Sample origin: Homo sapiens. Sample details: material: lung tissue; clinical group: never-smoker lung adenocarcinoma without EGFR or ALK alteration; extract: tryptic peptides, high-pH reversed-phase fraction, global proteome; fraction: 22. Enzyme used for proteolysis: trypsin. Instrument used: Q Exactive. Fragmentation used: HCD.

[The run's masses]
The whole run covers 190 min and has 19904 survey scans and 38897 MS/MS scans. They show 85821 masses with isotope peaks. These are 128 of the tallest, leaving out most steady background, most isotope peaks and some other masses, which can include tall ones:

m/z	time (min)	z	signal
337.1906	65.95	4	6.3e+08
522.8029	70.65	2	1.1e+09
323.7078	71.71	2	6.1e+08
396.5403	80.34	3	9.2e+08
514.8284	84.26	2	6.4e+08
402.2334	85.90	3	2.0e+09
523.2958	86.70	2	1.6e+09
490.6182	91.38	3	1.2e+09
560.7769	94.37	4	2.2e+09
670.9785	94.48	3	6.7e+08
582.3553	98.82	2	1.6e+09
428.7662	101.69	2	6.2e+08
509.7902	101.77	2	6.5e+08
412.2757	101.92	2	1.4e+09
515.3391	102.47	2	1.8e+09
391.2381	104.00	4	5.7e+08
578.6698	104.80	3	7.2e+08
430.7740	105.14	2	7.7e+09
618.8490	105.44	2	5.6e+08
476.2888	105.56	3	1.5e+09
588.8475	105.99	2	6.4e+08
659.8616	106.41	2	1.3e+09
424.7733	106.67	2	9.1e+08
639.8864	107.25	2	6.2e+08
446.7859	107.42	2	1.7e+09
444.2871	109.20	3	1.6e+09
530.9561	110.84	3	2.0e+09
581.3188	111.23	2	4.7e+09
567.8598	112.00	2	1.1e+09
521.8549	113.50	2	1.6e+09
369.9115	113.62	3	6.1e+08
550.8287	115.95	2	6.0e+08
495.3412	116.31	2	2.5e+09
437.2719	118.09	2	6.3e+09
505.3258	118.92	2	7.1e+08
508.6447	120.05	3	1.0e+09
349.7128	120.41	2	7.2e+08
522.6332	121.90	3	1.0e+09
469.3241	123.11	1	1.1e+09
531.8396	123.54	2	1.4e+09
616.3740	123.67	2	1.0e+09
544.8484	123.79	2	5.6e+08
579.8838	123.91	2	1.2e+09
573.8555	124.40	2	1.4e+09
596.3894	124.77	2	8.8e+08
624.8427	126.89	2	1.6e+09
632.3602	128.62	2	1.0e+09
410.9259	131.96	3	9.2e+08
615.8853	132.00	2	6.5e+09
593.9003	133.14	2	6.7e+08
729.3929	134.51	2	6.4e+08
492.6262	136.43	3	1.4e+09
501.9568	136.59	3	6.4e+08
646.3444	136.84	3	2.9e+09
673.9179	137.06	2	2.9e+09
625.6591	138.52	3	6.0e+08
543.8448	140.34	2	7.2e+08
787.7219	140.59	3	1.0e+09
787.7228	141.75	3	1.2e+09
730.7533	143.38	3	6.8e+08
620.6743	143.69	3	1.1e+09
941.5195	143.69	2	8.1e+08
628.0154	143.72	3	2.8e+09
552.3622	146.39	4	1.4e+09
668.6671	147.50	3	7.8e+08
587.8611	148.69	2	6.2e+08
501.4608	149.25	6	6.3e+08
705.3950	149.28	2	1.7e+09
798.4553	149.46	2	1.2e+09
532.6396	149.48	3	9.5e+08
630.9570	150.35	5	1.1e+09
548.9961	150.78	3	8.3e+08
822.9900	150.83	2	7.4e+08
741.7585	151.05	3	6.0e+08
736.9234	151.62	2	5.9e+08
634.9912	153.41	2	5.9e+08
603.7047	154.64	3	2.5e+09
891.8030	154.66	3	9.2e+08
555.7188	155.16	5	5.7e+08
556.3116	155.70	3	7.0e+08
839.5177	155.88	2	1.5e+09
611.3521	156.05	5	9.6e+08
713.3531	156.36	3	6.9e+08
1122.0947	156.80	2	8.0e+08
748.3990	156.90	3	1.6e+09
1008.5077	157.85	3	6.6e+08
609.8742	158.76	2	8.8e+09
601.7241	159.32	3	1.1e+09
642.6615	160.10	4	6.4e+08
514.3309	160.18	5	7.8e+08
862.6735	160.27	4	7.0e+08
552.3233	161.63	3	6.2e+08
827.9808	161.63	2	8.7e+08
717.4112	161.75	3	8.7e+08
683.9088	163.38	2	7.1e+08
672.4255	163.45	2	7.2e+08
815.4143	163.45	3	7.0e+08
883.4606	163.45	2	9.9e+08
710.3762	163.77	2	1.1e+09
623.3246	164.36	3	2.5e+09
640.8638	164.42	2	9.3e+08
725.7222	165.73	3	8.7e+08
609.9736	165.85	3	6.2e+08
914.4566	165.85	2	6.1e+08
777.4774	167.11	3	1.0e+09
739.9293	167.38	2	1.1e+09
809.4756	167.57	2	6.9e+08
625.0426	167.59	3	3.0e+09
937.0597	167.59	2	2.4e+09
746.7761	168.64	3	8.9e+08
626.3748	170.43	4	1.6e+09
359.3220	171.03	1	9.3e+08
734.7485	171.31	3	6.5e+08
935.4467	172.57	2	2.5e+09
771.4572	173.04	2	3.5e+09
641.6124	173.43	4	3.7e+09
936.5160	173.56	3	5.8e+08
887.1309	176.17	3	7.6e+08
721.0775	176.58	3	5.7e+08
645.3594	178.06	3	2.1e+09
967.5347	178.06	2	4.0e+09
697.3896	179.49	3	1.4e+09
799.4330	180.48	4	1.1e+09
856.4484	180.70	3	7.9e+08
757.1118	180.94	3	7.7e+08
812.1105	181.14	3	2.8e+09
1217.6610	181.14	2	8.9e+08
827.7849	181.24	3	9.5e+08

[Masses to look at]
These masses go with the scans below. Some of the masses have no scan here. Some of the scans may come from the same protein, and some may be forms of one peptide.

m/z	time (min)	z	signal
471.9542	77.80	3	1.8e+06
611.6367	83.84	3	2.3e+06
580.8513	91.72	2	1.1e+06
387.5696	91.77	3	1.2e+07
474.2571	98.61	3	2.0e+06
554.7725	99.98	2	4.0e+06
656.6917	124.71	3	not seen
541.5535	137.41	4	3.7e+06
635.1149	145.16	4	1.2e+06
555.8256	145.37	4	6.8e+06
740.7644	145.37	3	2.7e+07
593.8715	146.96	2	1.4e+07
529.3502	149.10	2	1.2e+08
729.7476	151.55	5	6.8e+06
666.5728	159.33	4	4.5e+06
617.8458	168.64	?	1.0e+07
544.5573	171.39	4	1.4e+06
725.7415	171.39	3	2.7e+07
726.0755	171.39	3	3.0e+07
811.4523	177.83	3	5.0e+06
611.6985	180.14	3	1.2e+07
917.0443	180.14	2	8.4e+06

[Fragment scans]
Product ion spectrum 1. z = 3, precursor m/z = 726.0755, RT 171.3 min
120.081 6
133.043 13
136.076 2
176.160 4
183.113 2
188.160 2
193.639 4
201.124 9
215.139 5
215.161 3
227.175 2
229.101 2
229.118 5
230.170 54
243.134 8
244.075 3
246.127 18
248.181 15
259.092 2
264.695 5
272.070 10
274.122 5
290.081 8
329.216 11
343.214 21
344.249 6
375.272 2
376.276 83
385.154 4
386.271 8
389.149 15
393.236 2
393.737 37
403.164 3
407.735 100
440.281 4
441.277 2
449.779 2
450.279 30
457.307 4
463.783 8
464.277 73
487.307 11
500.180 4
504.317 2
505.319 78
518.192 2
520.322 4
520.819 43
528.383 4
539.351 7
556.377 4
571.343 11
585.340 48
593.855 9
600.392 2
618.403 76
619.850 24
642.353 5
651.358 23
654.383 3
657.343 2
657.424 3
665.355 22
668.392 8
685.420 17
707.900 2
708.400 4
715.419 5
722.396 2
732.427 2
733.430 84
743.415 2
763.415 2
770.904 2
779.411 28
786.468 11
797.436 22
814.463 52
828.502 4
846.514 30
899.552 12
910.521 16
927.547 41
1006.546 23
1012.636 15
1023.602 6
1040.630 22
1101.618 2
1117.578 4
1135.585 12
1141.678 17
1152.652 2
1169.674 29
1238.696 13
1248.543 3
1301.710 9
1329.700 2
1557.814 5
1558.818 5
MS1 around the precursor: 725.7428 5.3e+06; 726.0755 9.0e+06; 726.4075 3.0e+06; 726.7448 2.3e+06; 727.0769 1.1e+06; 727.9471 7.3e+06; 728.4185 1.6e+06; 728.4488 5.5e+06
Best candidate: [+229.1629]-RAVEELLEC[+57.0215]LDLEK[+229.1629] isolated at M+1 (0.99)
From: Unconventional myosin-XVIIIa (MYO18A, Q92614)
Assignments: imm(C(cam)) 133.043, b1^2 193.639, internal-VE-28 201.124, internal-EL-28 215.139, internal-LL 227.175, internal-VE 229.118, tag ion 230.170, internal-EL 243.134, internal-C[+57.0215]L-28 246.127, internal-EE 259.092, internal-EC[+57.0215]-18 272.070, internal-C[+57.0215]L 274.122, internal-EC[+57.0215] 290.081, b4^2 343.214, y1 376.276, internal-LEC[+57.0215]-18 385.154, b1 386.271, internal-C[+57.0215]LD 389.149, internal-LEC[+57.0215] 403.164, b5^2 407.735, b2-17 440.281, b2 457.307, b6^2 464.277, y2-18 487.307, y2 505.319, internal-EC[+57.0215]LD 518.192, b7^2 520.819, a3 528.383, b3-17 539.351, b3 556.377, b8^2 585.340, y3-18 600.392, y3 618.403, a4 657.424, b9^2 665.355, b4-17 668.392, b4 685.420, y4-18 715.419, y4 733.430, b11-17^2 770.904, b11^2 779.411, a5 786.468, b5-17 797.436, b5 814.463, y5-18 828.502, y5 846.514, a6 899.552, b6-17 910.521, b6 927.547, y6 1006.546, a7 1012.636, b7-17 1023.602, b7 1040.630, y7-18 1117.578, y7 1135.585, a8 1141.678, b8-17 1152.652, b8 1169.674, a9 1301.710, b9 1329.700, b11 1557.814, b11 M+1 1558.818

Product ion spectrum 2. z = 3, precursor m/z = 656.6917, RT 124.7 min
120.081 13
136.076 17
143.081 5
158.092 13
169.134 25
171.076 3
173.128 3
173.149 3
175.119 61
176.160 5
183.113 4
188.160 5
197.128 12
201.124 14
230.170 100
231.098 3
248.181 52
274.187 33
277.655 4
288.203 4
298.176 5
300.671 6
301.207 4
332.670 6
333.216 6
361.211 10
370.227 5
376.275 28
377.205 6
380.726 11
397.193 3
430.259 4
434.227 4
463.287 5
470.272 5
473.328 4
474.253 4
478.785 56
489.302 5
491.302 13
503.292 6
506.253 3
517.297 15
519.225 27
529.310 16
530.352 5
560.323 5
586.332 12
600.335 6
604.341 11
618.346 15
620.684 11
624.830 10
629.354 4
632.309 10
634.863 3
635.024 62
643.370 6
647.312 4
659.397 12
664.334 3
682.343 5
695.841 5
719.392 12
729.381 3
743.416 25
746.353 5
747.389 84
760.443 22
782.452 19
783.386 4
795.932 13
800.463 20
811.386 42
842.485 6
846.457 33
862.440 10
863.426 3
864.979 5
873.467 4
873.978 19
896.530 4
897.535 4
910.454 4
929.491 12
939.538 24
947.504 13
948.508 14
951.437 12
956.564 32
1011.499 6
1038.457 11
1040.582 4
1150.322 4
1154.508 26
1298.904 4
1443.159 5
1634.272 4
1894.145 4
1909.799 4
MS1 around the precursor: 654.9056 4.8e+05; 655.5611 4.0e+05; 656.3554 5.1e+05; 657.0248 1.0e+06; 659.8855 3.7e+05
Best candidate: [+229.1629]-M[+15.9949]GFTEVTPVTGASLRR isolated at M+1 (0.99)
From: Double-stranded RNA-specific adenosine deaminase (ADAR, P55265)
Assignments: imm(F) 120.081, y1-17 158.092, y1 175.119, tag ion 230.170, internal-VTP 298.176, b2-64 370.227, b1 377.205, y7^2 380.726, y8^2 430.259, b2 434.227, y9-17^2 470.272, y9^2 478.785, b3-64 517.297, y10^2 529.310, b4-64 618.346, precursor-64^3 635.024, y12^2 643.370, y6 659.397, b4-18 664.334, b4 682.343, y7-17 743.416, b5-64 747.389, y7 760.443, a5 783.386, y15^2 795.932, b5 811.386, y8-17 842.485, b6-64 846.457, b6 910.454, y9-17 939.538, b7-64 947.504, b7-64 M+1 948.508, y9 956.564, b7 1011.499, y10-17 1040.582

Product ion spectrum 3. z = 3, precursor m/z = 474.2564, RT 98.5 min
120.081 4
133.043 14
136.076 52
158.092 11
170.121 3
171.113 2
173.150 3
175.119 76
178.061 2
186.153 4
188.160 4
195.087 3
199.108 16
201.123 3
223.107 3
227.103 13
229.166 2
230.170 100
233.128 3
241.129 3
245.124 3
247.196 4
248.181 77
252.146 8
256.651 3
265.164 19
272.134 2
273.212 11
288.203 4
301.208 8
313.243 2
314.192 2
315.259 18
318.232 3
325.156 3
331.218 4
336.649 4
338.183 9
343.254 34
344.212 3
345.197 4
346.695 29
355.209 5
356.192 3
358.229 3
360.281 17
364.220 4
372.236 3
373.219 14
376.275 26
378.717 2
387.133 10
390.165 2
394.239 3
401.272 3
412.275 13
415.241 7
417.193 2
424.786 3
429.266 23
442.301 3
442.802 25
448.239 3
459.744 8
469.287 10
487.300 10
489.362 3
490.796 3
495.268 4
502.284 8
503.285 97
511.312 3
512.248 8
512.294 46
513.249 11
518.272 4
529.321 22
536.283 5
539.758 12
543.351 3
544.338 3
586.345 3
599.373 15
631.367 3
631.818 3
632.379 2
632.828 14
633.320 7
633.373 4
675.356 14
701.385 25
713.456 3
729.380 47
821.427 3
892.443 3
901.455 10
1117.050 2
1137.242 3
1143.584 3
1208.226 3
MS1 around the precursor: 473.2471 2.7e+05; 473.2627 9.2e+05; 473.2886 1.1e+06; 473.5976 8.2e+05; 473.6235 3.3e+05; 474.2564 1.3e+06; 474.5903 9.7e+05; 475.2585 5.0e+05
Best candidate: [+229.1629]-LC[+57.0215]PEYPTRR (0.99)
From: P2X purinoceptor 7 (P2RX7, Q99572)
Assignments: imm(C(cam)) 133.043, imm(Y) 136.076, y1-17 158.092, internal-PT-28 171.113, y1 175.119, internal-PT 199.108, internal-PE 227.103, tag ion 230.170, y4-17^2 256.651, y4^2 265.164, y2-17 314.192, a1 315.259, y2 331.218, y5-17^2 338.183, b1 343.254, y5^2 346.695, internal-PTR 355.209, internal-C[+57.0215]PE 387.133, internal-PEY 390.165, y3-17 415.241, y7^2 459.744, b2 503.285, y4-18 511.312, y4-17 512.294, internal-YPTR 518.272, y4 529.321, y8^2 539.758, y5-17 675.356, a4 701.385, b4 729.380, y6 821.427, b5 892.443, y7-17 901.455

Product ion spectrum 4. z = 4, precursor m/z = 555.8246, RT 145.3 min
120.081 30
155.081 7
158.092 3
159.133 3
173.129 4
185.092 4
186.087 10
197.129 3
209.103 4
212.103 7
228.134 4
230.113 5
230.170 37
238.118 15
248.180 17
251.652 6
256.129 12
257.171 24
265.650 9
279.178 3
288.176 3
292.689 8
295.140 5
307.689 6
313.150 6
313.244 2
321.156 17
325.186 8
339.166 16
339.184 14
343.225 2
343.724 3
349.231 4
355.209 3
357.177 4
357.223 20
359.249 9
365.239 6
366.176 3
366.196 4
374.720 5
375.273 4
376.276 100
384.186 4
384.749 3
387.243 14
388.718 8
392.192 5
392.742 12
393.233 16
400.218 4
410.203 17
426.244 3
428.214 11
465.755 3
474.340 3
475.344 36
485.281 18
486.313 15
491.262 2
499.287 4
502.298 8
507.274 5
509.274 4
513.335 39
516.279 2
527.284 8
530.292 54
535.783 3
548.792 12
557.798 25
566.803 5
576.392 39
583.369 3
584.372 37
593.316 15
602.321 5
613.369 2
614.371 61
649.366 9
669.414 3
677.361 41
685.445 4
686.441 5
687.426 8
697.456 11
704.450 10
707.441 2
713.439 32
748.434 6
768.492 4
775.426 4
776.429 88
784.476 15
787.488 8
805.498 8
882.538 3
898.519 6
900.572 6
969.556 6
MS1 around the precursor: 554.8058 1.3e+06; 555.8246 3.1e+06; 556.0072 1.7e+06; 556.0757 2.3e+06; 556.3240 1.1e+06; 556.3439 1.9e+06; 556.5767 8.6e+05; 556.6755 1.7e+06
Best candidate: [+229.1629]-YHFVPGTTAVLTQTVK[+229.1629] (0.99)
From: Proteasome subunit beta type-10 (PSMB10, P40306)
Assignments: imm(F) 120.081, internal-PG 155.081, internal-VP 197.129, internal-TQ-18 212.103, internal-TQ 230.113, tag ion 230.170, internal-PGT-18 238.118, internal-PGT 256.129, b2^2 265.650, b3^2 339.184, y4-18^2 343.724, internal-PGTT 357.177, y1-17 359.249, a1 365.239, y1 376.276, b4^2 388.718, b1 393.233, internal-PGTTA 428.214, b6^2 465.755, y2 475.344, a2 502.298, b7-18^2 507.274, b7^2 516.279, internal-PGTTAV 527.284, b2 530.292, b8-18^2 557.798, b8^2 566.803, y3 576.392, b9-18^2 593.316, b9^2 602.321, a3 649.366, b3 677.361, y4-18 686.441, y4-17 687.426, y4 704.450, a4 748.434, b4 776.429, y5-18 787.488, y5 805.498, y6-18 900.572

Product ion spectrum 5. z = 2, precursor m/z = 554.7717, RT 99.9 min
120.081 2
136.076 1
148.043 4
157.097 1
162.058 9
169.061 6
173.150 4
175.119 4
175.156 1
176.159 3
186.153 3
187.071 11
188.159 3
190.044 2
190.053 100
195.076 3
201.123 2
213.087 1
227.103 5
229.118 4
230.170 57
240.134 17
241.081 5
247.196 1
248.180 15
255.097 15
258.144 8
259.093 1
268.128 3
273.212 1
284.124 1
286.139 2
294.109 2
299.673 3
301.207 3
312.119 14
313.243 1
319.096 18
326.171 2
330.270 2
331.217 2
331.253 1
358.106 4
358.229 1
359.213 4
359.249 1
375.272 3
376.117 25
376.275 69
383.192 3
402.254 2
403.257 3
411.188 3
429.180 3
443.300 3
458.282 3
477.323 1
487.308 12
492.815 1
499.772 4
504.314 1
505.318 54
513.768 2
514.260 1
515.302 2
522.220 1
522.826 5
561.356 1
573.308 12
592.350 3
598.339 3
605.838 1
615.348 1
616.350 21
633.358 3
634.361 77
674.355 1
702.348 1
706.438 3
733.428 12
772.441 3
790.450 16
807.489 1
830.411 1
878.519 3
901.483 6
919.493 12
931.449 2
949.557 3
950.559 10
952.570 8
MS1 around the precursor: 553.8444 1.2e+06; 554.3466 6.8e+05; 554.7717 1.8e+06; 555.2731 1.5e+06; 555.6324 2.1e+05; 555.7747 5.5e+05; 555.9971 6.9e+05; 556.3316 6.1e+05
Best candidate: [+42.0106]-M[+15.9949]EGVEEK[+229.1629] (0.99)
From: Large ribosomal subunit protein uL30 (RPL7, P18124)
Assignments: internal-GV 157.097, a1 162.058, internal-EG-18 169.061, internal-EG 187.071, b1 190.053, internal-VE-28 201.123, internal-VE 229.118, tag ion 230.170, internal-EE-18 241.081, b2-64 255.097, internal-EE 259.093, internal-EGV-18 268.128, internal-EGV 286.139, b3-64 312.119, b2 319.096, b3-18 358.106, y1-17 359.249, b3 376.117, y1 376.275, b4-64 411.188, y2-18 487.308, y2 505.318, y3-18 616.350, y3 634.361, y4 733.428, y5-18 772.441, y5 790.450, y6-18 901.483, y6 919.493

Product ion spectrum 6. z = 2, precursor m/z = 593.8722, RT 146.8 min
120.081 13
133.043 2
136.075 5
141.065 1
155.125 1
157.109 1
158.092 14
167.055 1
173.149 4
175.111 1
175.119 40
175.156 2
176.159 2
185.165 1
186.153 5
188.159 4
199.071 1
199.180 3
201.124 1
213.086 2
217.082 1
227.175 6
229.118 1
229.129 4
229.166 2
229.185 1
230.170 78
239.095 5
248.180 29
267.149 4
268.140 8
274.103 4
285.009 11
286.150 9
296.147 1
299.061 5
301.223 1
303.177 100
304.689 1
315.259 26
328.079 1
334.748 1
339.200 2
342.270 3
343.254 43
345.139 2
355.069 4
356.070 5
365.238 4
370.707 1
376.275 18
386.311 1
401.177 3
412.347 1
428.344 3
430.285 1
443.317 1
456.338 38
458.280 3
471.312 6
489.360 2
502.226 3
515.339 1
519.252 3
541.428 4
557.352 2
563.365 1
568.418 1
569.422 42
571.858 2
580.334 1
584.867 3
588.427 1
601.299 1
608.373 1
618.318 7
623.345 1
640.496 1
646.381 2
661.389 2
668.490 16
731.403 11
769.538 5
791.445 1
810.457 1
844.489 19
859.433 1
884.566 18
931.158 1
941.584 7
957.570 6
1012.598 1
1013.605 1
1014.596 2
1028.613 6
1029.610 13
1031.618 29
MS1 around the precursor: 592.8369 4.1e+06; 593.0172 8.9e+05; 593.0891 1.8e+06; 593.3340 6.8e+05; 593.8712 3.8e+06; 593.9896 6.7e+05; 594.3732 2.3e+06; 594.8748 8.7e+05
Best candidate: [+229.1629]-ILLVTDGAR (0.99)
From: Laminin subunit alpha-5 (LAMA5, O15230)
Assignments: y1-18 157.109, y1-17 158.092, y1 175.119, internal-TD-18 199.071, internal-LL-28 199.180, internal-VT 201.124, internal-TD 217.082, internal-LL 227.175, y2-17 229.129, tag ion 230.170, internal-TDG 274.103, y3-17 286.150, y3 303.177, a1 315.259, b1 343.254, internal-TDGA 345.139, y4-17 401.177, a2 428.344, b2 456.338, y5-17 502.226, y5 519.252, a3 541.428, b3 569.422, precursor-18^2 584.867, y6-17 601.299, y6 618.318, a4 640.496, b4 668.490, y7 731.403, b5 769.538, y8 844.489, b6 884.566, b7 941.584

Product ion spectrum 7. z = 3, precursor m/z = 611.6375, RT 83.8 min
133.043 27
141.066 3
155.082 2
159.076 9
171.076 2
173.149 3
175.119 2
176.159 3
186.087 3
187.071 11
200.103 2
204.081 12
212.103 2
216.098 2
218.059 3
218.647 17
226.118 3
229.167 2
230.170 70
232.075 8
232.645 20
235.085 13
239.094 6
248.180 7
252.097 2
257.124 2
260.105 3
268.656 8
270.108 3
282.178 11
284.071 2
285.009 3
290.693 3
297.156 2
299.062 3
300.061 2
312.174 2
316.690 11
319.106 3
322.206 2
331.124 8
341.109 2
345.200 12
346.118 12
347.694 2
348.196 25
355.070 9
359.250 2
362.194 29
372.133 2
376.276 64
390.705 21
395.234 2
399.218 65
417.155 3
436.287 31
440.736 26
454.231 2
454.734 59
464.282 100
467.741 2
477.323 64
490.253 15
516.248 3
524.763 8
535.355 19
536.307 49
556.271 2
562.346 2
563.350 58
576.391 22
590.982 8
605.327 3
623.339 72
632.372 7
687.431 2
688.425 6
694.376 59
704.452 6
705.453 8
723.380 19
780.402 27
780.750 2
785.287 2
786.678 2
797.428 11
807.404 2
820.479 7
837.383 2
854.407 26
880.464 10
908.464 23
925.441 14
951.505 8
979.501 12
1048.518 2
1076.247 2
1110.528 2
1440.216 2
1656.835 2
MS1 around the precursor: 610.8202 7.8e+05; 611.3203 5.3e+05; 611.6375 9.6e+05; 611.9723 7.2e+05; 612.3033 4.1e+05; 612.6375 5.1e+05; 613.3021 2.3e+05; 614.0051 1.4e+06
Best candidate: [+229.1629]-PHVC[+57.0215]GQAC[+57.0215]ASC[+57.0215]K[+229.1629] (0.99)
From: Laminin subunit alpha-5 (LAMA5, O15230)
Assignments: imm(C(cam)) 133.043, internal-AS-18 141.066, internal-AS 159.076, internal-GQ 186.087, internal-QA 200.103, internal-AC[+57.0215]-28 204.081, internal-C[+57.0215]G 218.059, tag ion 230.170, internal-AC[+57.0215] 232.075, b2^2 232.645, internal-GQA 257.124, internal-VC[+57.0215] 260.105, y2^2 268.656, b3^2 282.178, y3^2 312.174, internal-C[+57.0215]AS 319.106, internal-C[+57.0215]GQ 346.118, y4^2 347.694, y1-17 359.250, b4^2 362.194, y1 376.276, b5^2 390.705, internal-C[+57.0215]GQA 417.155, a2 436.287, b6^2 454.734, b2 464.282, b7^2 490.253, a3 535.355, y2 536.307, b3 563.350, y3-18 605.327, y3 623.339, y4 694.376, b4 723.380, b5 780.402, y5-17 837.383, y5 854.407, a6 880.464, b6 908.464, y6 925.441, a7 951.505, b7 979.501, y8 1110.528

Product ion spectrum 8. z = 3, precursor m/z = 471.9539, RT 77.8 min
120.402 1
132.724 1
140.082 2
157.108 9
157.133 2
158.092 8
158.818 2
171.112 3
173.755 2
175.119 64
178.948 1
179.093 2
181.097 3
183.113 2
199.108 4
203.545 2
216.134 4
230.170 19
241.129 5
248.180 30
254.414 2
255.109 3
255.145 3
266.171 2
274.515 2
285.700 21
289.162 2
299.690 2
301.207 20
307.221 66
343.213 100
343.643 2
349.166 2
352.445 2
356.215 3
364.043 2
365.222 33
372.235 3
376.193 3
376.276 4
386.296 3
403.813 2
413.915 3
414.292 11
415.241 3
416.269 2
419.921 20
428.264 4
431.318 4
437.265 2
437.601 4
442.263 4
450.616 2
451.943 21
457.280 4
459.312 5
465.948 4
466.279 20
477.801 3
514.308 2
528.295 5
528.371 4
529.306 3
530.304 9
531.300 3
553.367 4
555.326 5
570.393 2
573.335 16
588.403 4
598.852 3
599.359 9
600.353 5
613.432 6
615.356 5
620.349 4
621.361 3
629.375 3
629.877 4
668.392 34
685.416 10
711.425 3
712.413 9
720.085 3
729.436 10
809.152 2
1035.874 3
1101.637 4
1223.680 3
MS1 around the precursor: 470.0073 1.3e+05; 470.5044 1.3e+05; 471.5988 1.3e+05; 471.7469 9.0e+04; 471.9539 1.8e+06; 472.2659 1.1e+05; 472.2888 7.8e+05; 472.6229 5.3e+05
Best candidate: [+229.1629]-ALRDPTVTRR (0.98)
From: Laminin subunit alpha-5 (LAMA5, O15230)
Assignments: y1-18 157.108, y1-17 158.092, internal-PT-28 171.112, y1 175.119, internal-PT-18 181.097, internal-PT 199.108, tag ion 230.170, y4^2 266.171, b3^2 285.700, b1 301.207, b4^2 343.213, y6-18^2 356.215, y6^2 365.222, a2 386.296, b2 414.292, y3-17 415.241, b6^2 442.263, precursor-18^3 465.948, precursor-17^3 466.279, y4-17 514.308, b3-17 553.367, internal-PTVTR 555.326, b3 570.393, y5-17 615.356, b4-17 668.392, b4 685.416, y6-18 711.425, y6-17 712.413, y6 729.436

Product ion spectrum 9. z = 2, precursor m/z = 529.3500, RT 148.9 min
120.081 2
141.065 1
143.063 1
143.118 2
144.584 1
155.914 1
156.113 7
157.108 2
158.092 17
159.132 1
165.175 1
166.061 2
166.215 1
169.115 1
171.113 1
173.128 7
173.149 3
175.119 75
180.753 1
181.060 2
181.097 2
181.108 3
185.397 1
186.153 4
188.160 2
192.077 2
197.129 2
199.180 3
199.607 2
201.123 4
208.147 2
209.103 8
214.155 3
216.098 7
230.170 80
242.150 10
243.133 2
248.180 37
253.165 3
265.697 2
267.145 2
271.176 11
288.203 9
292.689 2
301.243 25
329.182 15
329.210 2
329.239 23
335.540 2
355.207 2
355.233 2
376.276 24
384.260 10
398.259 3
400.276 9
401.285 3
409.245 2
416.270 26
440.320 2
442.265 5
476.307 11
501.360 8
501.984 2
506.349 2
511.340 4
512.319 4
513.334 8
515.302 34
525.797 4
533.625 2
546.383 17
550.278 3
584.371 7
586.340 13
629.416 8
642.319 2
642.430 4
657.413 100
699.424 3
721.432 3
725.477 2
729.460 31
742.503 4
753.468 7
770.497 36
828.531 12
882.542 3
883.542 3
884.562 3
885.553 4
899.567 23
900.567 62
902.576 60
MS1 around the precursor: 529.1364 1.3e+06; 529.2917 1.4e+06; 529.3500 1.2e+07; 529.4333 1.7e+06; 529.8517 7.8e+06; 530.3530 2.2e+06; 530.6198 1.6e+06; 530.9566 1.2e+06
Best candidate: [+229.1629]-VSLQLLR (0.85)
From: Laminin subunit alpha-5 (LAMA5, O15230)
Assignments: y1-18 157.108, y1-17 158.092, internal-SL-28 173.128, y1 175.119, internal-SL 201.123, internal-LQ-28 214.155, tag ion 230.170, internal-LQ 242.150, y2-17 271.176, y2 288.203, a1 301.243, internal-SLQ 329.182, b1 329.239, internal-LQL 355.233, y3-17 384.260, b2-18 398.259, y3 401.285, b2 416.270, internal-SLQL 442.265, a3 501.360, b3-18 511.340, y4-17 512.319, a4 629.416, y5 642.430, b4 657.413, y6 729.460, a5 742.503, b5-17 753.468, b5 770.497

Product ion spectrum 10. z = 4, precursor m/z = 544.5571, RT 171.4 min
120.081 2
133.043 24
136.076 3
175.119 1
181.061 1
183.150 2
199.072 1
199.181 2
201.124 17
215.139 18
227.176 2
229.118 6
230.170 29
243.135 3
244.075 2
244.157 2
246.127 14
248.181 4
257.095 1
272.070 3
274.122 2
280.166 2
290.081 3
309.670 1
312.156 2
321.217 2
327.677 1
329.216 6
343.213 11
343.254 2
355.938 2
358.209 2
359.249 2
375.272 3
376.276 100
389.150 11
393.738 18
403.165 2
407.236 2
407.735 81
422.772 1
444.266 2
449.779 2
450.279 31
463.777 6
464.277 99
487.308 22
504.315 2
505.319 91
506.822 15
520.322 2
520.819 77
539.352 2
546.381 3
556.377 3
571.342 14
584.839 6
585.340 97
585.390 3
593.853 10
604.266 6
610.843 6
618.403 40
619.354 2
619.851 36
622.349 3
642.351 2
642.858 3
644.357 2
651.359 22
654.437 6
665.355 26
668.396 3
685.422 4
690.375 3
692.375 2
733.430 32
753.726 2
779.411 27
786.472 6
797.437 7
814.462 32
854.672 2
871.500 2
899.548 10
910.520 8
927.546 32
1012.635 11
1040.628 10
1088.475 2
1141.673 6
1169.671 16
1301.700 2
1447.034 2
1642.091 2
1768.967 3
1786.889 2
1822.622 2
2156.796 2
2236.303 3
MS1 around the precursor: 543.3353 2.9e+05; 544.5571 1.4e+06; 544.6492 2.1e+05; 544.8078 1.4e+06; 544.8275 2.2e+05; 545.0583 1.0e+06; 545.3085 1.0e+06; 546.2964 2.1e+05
Best candidate: [+229.1629]-RAVEELLEC[+57.0215]LDLEK[+229.1629] (0.99)
From: Unconventional myosin-XVIIIa (MYO18A, Q92614)
Assignments: imm(C(cam)) 133.043, internal-LL-28 199.181, internal-VE-28 201.124, internal-EL-28 215.139, internal-LL 227.176, internal-VE 229.118, tag ion 230.170, internal-EL 243.135, y2-18^2 244.157, internal-C[+57.0215]L-28 246.127, internal-EC[+57.0215]-18 272.070, internal-C[+57.0215]L 274.122, internal-EC[+57.0215] 290.081, b4^2 343.213, y4-18^2 358.209, y1-17 359.249, y1 376.276, internal-C[+57.0215]LD 389.150, internal-LEC[+57.0215] 403.165, b5^2 407.735, b6^2 464.277, y2-18 487.308, y2 505.319, b7^2 520.819, b3-17 539.352, b3 556.377, b8^2 585.340, y3 618.403, b9^2 665.355, b4-17 668.396, b4 685.422, y4 733.430, b11^2 779.411, a5 786.472, b5-17 797.437, b5 814.462, a6 899.548, b6-17 910.520, b6 927.546, a7 1012.635, b7 1040.628, a8 1141.673, b8 1169.671

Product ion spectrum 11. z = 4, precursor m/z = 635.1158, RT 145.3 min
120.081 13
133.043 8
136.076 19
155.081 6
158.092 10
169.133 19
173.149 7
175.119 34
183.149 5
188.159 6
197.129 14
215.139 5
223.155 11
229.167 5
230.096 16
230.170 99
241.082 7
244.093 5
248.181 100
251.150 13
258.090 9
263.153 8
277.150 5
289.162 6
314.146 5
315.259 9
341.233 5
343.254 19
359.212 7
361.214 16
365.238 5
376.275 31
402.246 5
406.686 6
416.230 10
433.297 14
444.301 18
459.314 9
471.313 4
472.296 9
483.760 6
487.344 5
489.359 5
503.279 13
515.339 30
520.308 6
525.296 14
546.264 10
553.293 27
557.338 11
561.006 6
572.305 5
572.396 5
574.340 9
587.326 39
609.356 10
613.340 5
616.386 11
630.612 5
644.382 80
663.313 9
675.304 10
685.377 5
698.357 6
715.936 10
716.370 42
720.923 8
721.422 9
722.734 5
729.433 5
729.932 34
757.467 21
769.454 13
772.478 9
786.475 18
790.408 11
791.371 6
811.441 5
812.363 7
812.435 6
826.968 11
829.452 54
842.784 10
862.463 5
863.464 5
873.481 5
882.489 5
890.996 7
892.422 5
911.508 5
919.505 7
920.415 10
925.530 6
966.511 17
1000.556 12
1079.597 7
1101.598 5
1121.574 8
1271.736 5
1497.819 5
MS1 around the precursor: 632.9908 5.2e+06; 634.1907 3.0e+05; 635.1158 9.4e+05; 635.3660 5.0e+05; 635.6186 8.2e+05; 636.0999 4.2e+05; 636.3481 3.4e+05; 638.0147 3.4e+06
Best candidate: [+229.1629]-LTAELQDTK[+229.1629]LHLEGQQVR (0.99)
From: Unconventional myosin-XVIIIa (MYO18A, Q92614)
Assignments: y1-17 158.092, y1 175.119, internal-LH-28 223.155, tag ion 230.170, internal-QD 244.093, internal-LH 251.150, internal-GQQ 314.146, a1 315.259, b1 343.254, y3 402.246, b2 444.301, internal-TK[+229.1629] 459.314, y8^2 483.760, a3 487.344, b3 515.339, internal-TK[+229.1629]L 572.396, internal-DTK[+229.1629] 574.340, y5 587.326, a4 616.386, precursor-18^4 630.612, b4 644.382, y6-18 698.357, y6 716.370, b9-18^2 720.923, b9-17^2 721.422, b9^2 729.932, b5 757.467, y11^2 769.454, b10^2 786.475, y7-18 811.441, y12^2 826.968, y7 829.452, y13-17^2 882.489, y13^2 890.996, y8 966.511, b7 1000.556, y9 1079.597, b8 1101.598

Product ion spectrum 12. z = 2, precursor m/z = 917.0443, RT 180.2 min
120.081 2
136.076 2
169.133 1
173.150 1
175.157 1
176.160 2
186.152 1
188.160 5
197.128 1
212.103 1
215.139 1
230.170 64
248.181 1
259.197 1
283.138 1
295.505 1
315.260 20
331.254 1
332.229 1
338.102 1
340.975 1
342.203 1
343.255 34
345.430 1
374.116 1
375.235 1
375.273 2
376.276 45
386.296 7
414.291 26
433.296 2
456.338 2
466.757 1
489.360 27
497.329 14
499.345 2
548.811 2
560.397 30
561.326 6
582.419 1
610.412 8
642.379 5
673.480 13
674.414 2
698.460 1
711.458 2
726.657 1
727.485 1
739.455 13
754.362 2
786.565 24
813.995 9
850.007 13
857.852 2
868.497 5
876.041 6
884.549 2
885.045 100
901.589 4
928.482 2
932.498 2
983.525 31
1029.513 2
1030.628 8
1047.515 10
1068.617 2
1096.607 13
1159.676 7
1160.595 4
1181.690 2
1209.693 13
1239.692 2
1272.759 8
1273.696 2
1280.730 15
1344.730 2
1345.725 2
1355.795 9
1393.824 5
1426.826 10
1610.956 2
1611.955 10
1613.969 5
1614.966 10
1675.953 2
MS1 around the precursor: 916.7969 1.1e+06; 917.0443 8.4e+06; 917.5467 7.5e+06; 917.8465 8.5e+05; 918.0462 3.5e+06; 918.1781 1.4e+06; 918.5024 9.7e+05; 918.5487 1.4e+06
Best candidate: [+229.1629]-LAM[+15.9949]LEEDLLALK[+229.1629] (0.99)
From: 3-hydroxyisobutyryl-CoA hydrolase, mitochondrial (HIBCH, Q6NVY1)
Assignments: tag ion 230.170, a1 315.260, internal-DLL 342.203, b1 343.255, y1 376.276, a2 386.296, b2 414.291, y2 489.360, b3-64 497.329, y3 560.397, b3 561.326, b4-64 610.412, y4 673.480, b4 674.414, b5-64 739.455, y5 786.565, b6-64 868.497, precursor-64^2 885.045, y6 901.589, b6 932.498, b7-64 983.525, b7-18 1029.513, y7 1030.628, b7 1047.515, b8-64 1096.607, y8 1159.676, b9-64 1209.693, y9 1272.759, b9 1273.696, b10-64 1280.730, b10 1344.730, b10 M+1 1345.725, y10-64 1355.795

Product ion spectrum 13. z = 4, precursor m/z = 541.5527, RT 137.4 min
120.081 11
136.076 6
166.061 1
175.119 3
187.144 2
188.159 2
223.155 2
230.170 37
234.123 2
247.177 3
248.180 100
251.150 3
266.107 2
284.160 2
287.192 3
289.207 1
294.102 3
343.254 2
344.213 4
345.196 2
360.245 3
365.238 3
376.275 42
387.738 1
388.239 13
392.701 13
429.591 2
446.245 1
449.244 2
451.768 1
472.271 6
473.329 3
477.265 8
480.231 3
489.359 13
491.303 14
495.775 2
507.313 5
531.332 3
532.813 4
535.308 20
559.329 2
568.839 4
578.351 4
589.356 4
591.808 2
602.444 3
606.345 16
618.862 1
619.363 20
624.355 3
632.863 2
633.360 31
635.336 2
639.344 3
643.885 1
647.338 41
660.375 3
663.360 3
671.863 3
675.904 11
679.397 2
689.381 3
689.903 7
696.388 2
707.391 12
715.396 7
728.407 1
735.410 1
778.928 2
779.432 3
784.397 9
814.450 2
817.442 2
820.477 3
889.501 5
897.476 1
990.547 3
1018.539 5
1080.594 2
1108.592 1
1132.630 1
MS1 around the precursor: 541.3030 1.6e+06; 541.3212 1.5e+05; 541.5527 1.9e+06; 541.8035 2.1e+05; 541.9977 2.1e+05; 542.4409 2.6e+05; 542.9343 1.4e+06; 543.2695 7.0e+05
Best candidate: [+229.1629]-GTVC[+57.0215]HRTGVQPHEPK[+229.1629] isolated at M+2 (0.90)
From: Tectonin beta-propeller repeat-containing protein 1 (TECPR1, Q7Z6L1)
Assignments: tag ion 230.170, b1 287.192, a2 360.245, y1 376.275, b2 388.239, b5^2 392.701, y2 473.329, b4 647.338, b5 784.397

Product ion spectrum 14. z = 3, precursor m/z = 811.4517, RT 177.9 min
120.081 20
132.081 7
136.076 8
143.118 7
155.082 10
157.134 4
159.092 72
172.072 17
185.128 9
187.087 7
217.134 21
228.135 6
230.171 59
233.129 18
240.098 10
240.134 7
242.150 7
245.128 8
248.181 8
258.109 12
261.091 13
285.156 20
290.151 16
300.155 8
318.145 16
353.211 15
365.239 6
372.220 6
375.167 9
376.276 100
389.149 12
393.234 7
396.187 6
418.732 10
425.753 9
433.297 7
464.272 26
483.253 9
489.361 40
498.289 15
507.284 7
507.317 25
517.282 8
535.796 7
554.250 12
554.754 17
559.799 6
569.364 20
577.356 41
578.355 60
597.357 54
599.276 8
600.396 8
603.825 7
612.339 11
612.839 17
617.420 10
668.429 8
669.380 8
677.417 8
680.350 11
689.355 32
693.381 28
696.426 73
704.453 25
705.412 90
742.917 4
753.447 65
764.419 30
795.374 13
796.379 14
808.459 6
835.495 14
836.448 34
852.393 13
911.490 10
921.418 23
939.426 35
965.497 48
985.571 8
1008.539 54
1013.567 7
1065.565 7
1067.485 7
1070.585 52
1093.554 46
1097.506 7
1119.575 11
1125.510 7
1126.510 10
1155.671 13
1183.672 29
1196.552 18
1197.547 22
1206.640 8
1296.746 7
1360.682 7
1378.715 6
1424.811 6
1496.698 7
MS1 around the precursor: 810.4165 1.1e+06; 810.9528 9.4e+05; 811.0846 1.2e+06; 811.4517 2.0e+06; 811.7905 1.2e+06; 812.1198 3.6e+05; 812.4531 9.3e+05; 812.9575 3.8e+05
Best candidate: [+229.1629]-GPNVVGPYGLLQPFADAMK[+229.1629] (0.99)
From: NADH-ubiquinone oxidoreductase chain 1 (MT-ND1, P03886)
Assignments: imm(F) 120.081, imm(Y) 136.076, tag ion 230.171, internal-ADA 258.109, internal-GPY 318.145, internal-GPYG 375.167, y1 376.276, internal-ADAM 389.149, b3 498.289, y2 507.317, y8-18^2 559.799, a4 569.364, y3 578.355, b4 597.357, a5 668.429, y4 693.381, b5 696.426, b6 753.447, y5 764.419, y6 911.490, a8 985.571, y7 1008.539, b8 1013.567, b9 1070.585, y8-17 1119.575, a10 1155.671, b10 1183.672, b11 1296.746, b12 1424.811

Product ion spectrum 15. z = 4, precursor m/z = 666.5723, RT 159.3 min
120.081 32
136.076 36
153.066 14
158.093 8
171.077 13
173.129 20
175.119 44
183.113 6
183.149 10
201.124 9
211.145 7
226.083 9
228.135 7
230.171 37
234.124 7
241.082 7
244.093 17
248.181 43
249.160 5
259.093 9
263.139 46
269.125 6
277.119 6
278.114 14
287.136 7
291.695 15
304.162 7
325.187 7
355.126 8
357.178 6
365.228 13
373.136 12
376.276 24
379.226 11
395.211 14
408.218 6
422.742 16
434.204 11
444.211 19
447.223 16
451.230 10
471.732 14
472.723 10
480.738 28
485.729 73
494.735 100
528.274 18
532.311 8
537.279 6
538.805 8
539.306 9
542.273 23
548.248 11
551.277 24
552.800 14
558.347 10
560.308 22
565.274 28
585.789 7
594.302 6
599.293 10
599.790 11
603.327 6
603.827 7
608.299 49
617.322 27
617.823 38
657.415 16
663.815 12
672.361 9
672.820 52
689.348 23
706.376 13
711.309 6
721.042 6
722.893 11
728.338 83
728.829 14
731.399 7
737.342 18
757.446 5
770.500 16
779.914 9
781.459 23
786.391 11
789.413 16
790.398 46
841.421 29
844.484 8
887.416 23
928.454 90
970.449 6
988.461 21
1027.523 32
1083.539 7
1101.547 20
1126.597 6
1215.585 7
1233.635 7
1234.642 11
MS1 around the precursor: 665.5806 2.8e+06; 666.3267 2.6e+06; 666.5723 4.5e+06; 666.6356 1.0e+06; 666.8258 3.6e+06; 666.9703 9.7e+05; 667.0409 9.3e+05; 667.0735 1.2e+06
Best candidate: [+229.1629]-GC[+57.0215]IEM[+15.9949]DTLNEEVVSLYNFER (0.90)
From: Laminin subunit alpha-5 (LAMA5, O15230)
Assignments: imm(F) 120.081, imm(Y) 136.076, y1-17 158.093, y1 175.119, tag ion 230.171, y2-17 287.136, y2 304.162, internal-NEE-18 355.126, internal-LNE 357.178, internal-NEE 373.136, y3-17 434.204, internal-DTLN 444.211, b2 447.223, y3 451.230, a3 532.311, y4-17 548.248, b3 560.308, y4 565.274, b4 689.348, y5-17 711.309, y5 728.338, y6 841.421, b6-64 887.416, y7 928.454, b7-64 988.461, y8 1027.523, b8-64 1101.547, y9 1126.597, b9-64 1215.585

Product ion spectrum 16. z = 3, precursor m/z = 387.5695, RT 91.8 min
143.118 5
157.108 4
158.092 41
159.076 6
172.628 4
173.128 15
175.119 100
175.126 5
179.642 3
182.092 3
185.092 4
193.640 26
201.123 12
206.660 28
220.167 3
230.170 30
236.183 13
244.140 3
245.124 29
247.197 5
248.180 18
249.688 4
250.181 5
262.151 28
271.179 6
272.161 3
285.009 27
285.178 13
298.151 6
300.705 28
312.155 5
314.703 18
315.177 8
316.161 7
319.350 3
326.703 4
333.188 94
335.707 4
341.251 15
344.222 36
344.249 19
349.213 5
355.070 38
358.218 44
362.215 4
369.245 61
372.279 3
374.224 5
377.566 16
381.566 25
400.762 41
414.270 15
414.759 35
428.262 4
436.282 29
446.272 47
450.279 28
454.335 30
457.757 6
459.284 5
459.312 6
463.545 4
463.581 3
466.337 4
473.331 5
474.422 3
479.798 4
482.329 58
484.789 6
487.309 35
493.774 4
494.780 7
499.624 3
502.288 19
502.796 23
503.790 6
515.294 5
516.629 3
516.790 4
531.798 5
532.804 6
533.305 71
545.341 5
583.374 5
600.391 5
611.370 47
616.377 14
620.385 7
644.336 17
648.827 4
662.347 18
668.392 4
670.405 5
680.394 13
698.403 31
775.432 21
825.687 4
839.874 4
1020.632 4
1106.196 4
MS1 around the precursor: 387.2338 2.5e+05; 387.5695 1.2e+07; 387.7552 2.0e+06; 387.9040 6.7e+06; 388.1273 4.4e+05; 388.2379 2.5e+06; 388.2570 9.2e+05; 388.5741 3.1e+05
Best candidate: [+229.1629]-RLESLASR (0.99)
From: Unconventional myosin-XVIIIa (MYO18A, Q92614)
Assignments: y1-18 157.108, y1-17 158.092, internal-AS 159.076, internal-SL-28 173.128, y1 175.119, b1^2 193.640, internal-SL 201.123, tag ion 230.170, y2-18 244.140, y2-17 245.124, b2^2 250.181, y2 262.151, internal-SLA 272.161, b3^2 314.703, y3-18 315.177, y3-17 316.161, y3 333.188, b4-18^2 349.213, b4^2 358.218, precursor-18^3 381.566, b5^2 414.759, y4-18 428.262, y4 446.272, b6^2 450.279, b2-17 482.329, b7-18^2 484.789, y5-18 515.294, y5 533.305, b3-17 611.370, y6-18 644.336, y6 662.347, b4-17 698.403, y7 775.432

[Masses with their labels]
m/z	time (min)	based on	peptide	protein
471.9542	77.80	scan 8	[+229.1629]-ALRDPTVTRR	LAMA5
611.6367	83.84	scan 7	[+229.1629]-PHVC[+57.0215]GQAC[+57.0215]ASC[+57.0215]K[+229.1629]	LAMA5
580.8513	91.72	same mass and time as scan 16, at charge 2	[+229.1629]-RLESLASR	MYO18A
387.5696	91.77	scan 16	[+229.1629]-RLESLASR	MYO18A
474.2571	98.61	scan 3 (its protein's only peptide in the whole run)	[+229.1629]-LC[+57.0215]PEYPTRR	P2RX7 (rests on one peptide)
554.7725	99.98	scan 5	[+42.0106]-M[+15.9949]EGVEEK[+229.1629]	RPL7
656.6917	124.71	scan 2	[+229.1629]-M[+15.9949]GFTEVTPVTGASLRR isolated at M+1	ADAR
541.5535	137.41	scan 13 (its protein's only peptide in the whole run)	[+229.1629]-GTVC[+57.0215]HRTGVQPHEPK[+229.1629] isolated at M+2	TECPR1 (rests on one peptide)
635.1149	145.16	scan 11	[+229.1629]-LTAELQDTK[+229.1629]LHLEGQQVR	MYO18A
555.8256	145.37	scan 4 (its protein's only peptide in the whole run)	[+229.1629]-YHFVPGTTAVLTQTVK[+229.1629]	PSMB10 (rests on one peptide)
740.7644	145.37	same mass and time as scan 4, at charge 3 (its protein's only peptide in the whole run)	[+229.1629]-YHFVPGTTAVLTQTVK[+229.1629]	PSMB10 (rests on one peptide)
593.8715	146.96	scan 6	[+229.1629]-ILLVTDGAR	LAMA5
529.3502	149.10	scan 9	[+229.1629]-VSLQLLR	LAMA5
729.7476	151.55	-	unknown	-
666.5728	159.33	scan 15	[+229.1629]-GC[+57.0215]IEM[+15.9949]DTLNEEVVSLYNFER	LAMA5
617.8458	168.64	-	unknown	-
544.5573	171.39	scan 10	[+229.1629]-RAVEELLEC[+57.0215]LDLEK[+229.1629]	MYO18A
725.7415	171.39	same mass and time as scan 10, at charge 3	[+229.1629]-RAVEELLEC[+57.0215]LDLEK[+229.1629]	MYO18A
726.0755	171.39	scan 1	[+229.1629]-RAVEELLEC[+57.0215]LDLEK[+229.1629] isolated at M+1	MYO18A
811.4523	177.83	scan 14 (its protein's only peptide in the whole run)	[+229.1629]-GPNVVGPYGLLQPFADAMK[+229.1629]	MT-ND1 (rests on one peptide)
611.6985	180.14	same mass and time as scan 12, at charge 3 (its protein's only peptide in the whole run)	[+229.1629]-LAM[+15.9949]LEEDLLALK[+229.1629]	HIBCH (rests on one peptide)
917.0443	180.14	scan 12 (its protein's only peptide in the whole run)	[+229.1629]-LAM[+15.9949]LEEDLLALK[+229.1629]	HIBCH (rests on one peptide)

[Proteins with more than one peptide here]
- Scans 1, 10, 11 and 16: 3 peptides of Unconventional myosin-XVIIIa (MYO18A, Q92614). These scans cover residues 1147-1160, 1435-1452 and 1840-1847 of its 2054 residues.
- Scans 6, 7, 8, 9 and 15: 5 peptides of Laminin subunit alpha-5 (LAMA5, O15230). These scans cover residues 277-286, 801-812, 2898-2917, 3181-3187 and 3437-3445 of its 3695 residues.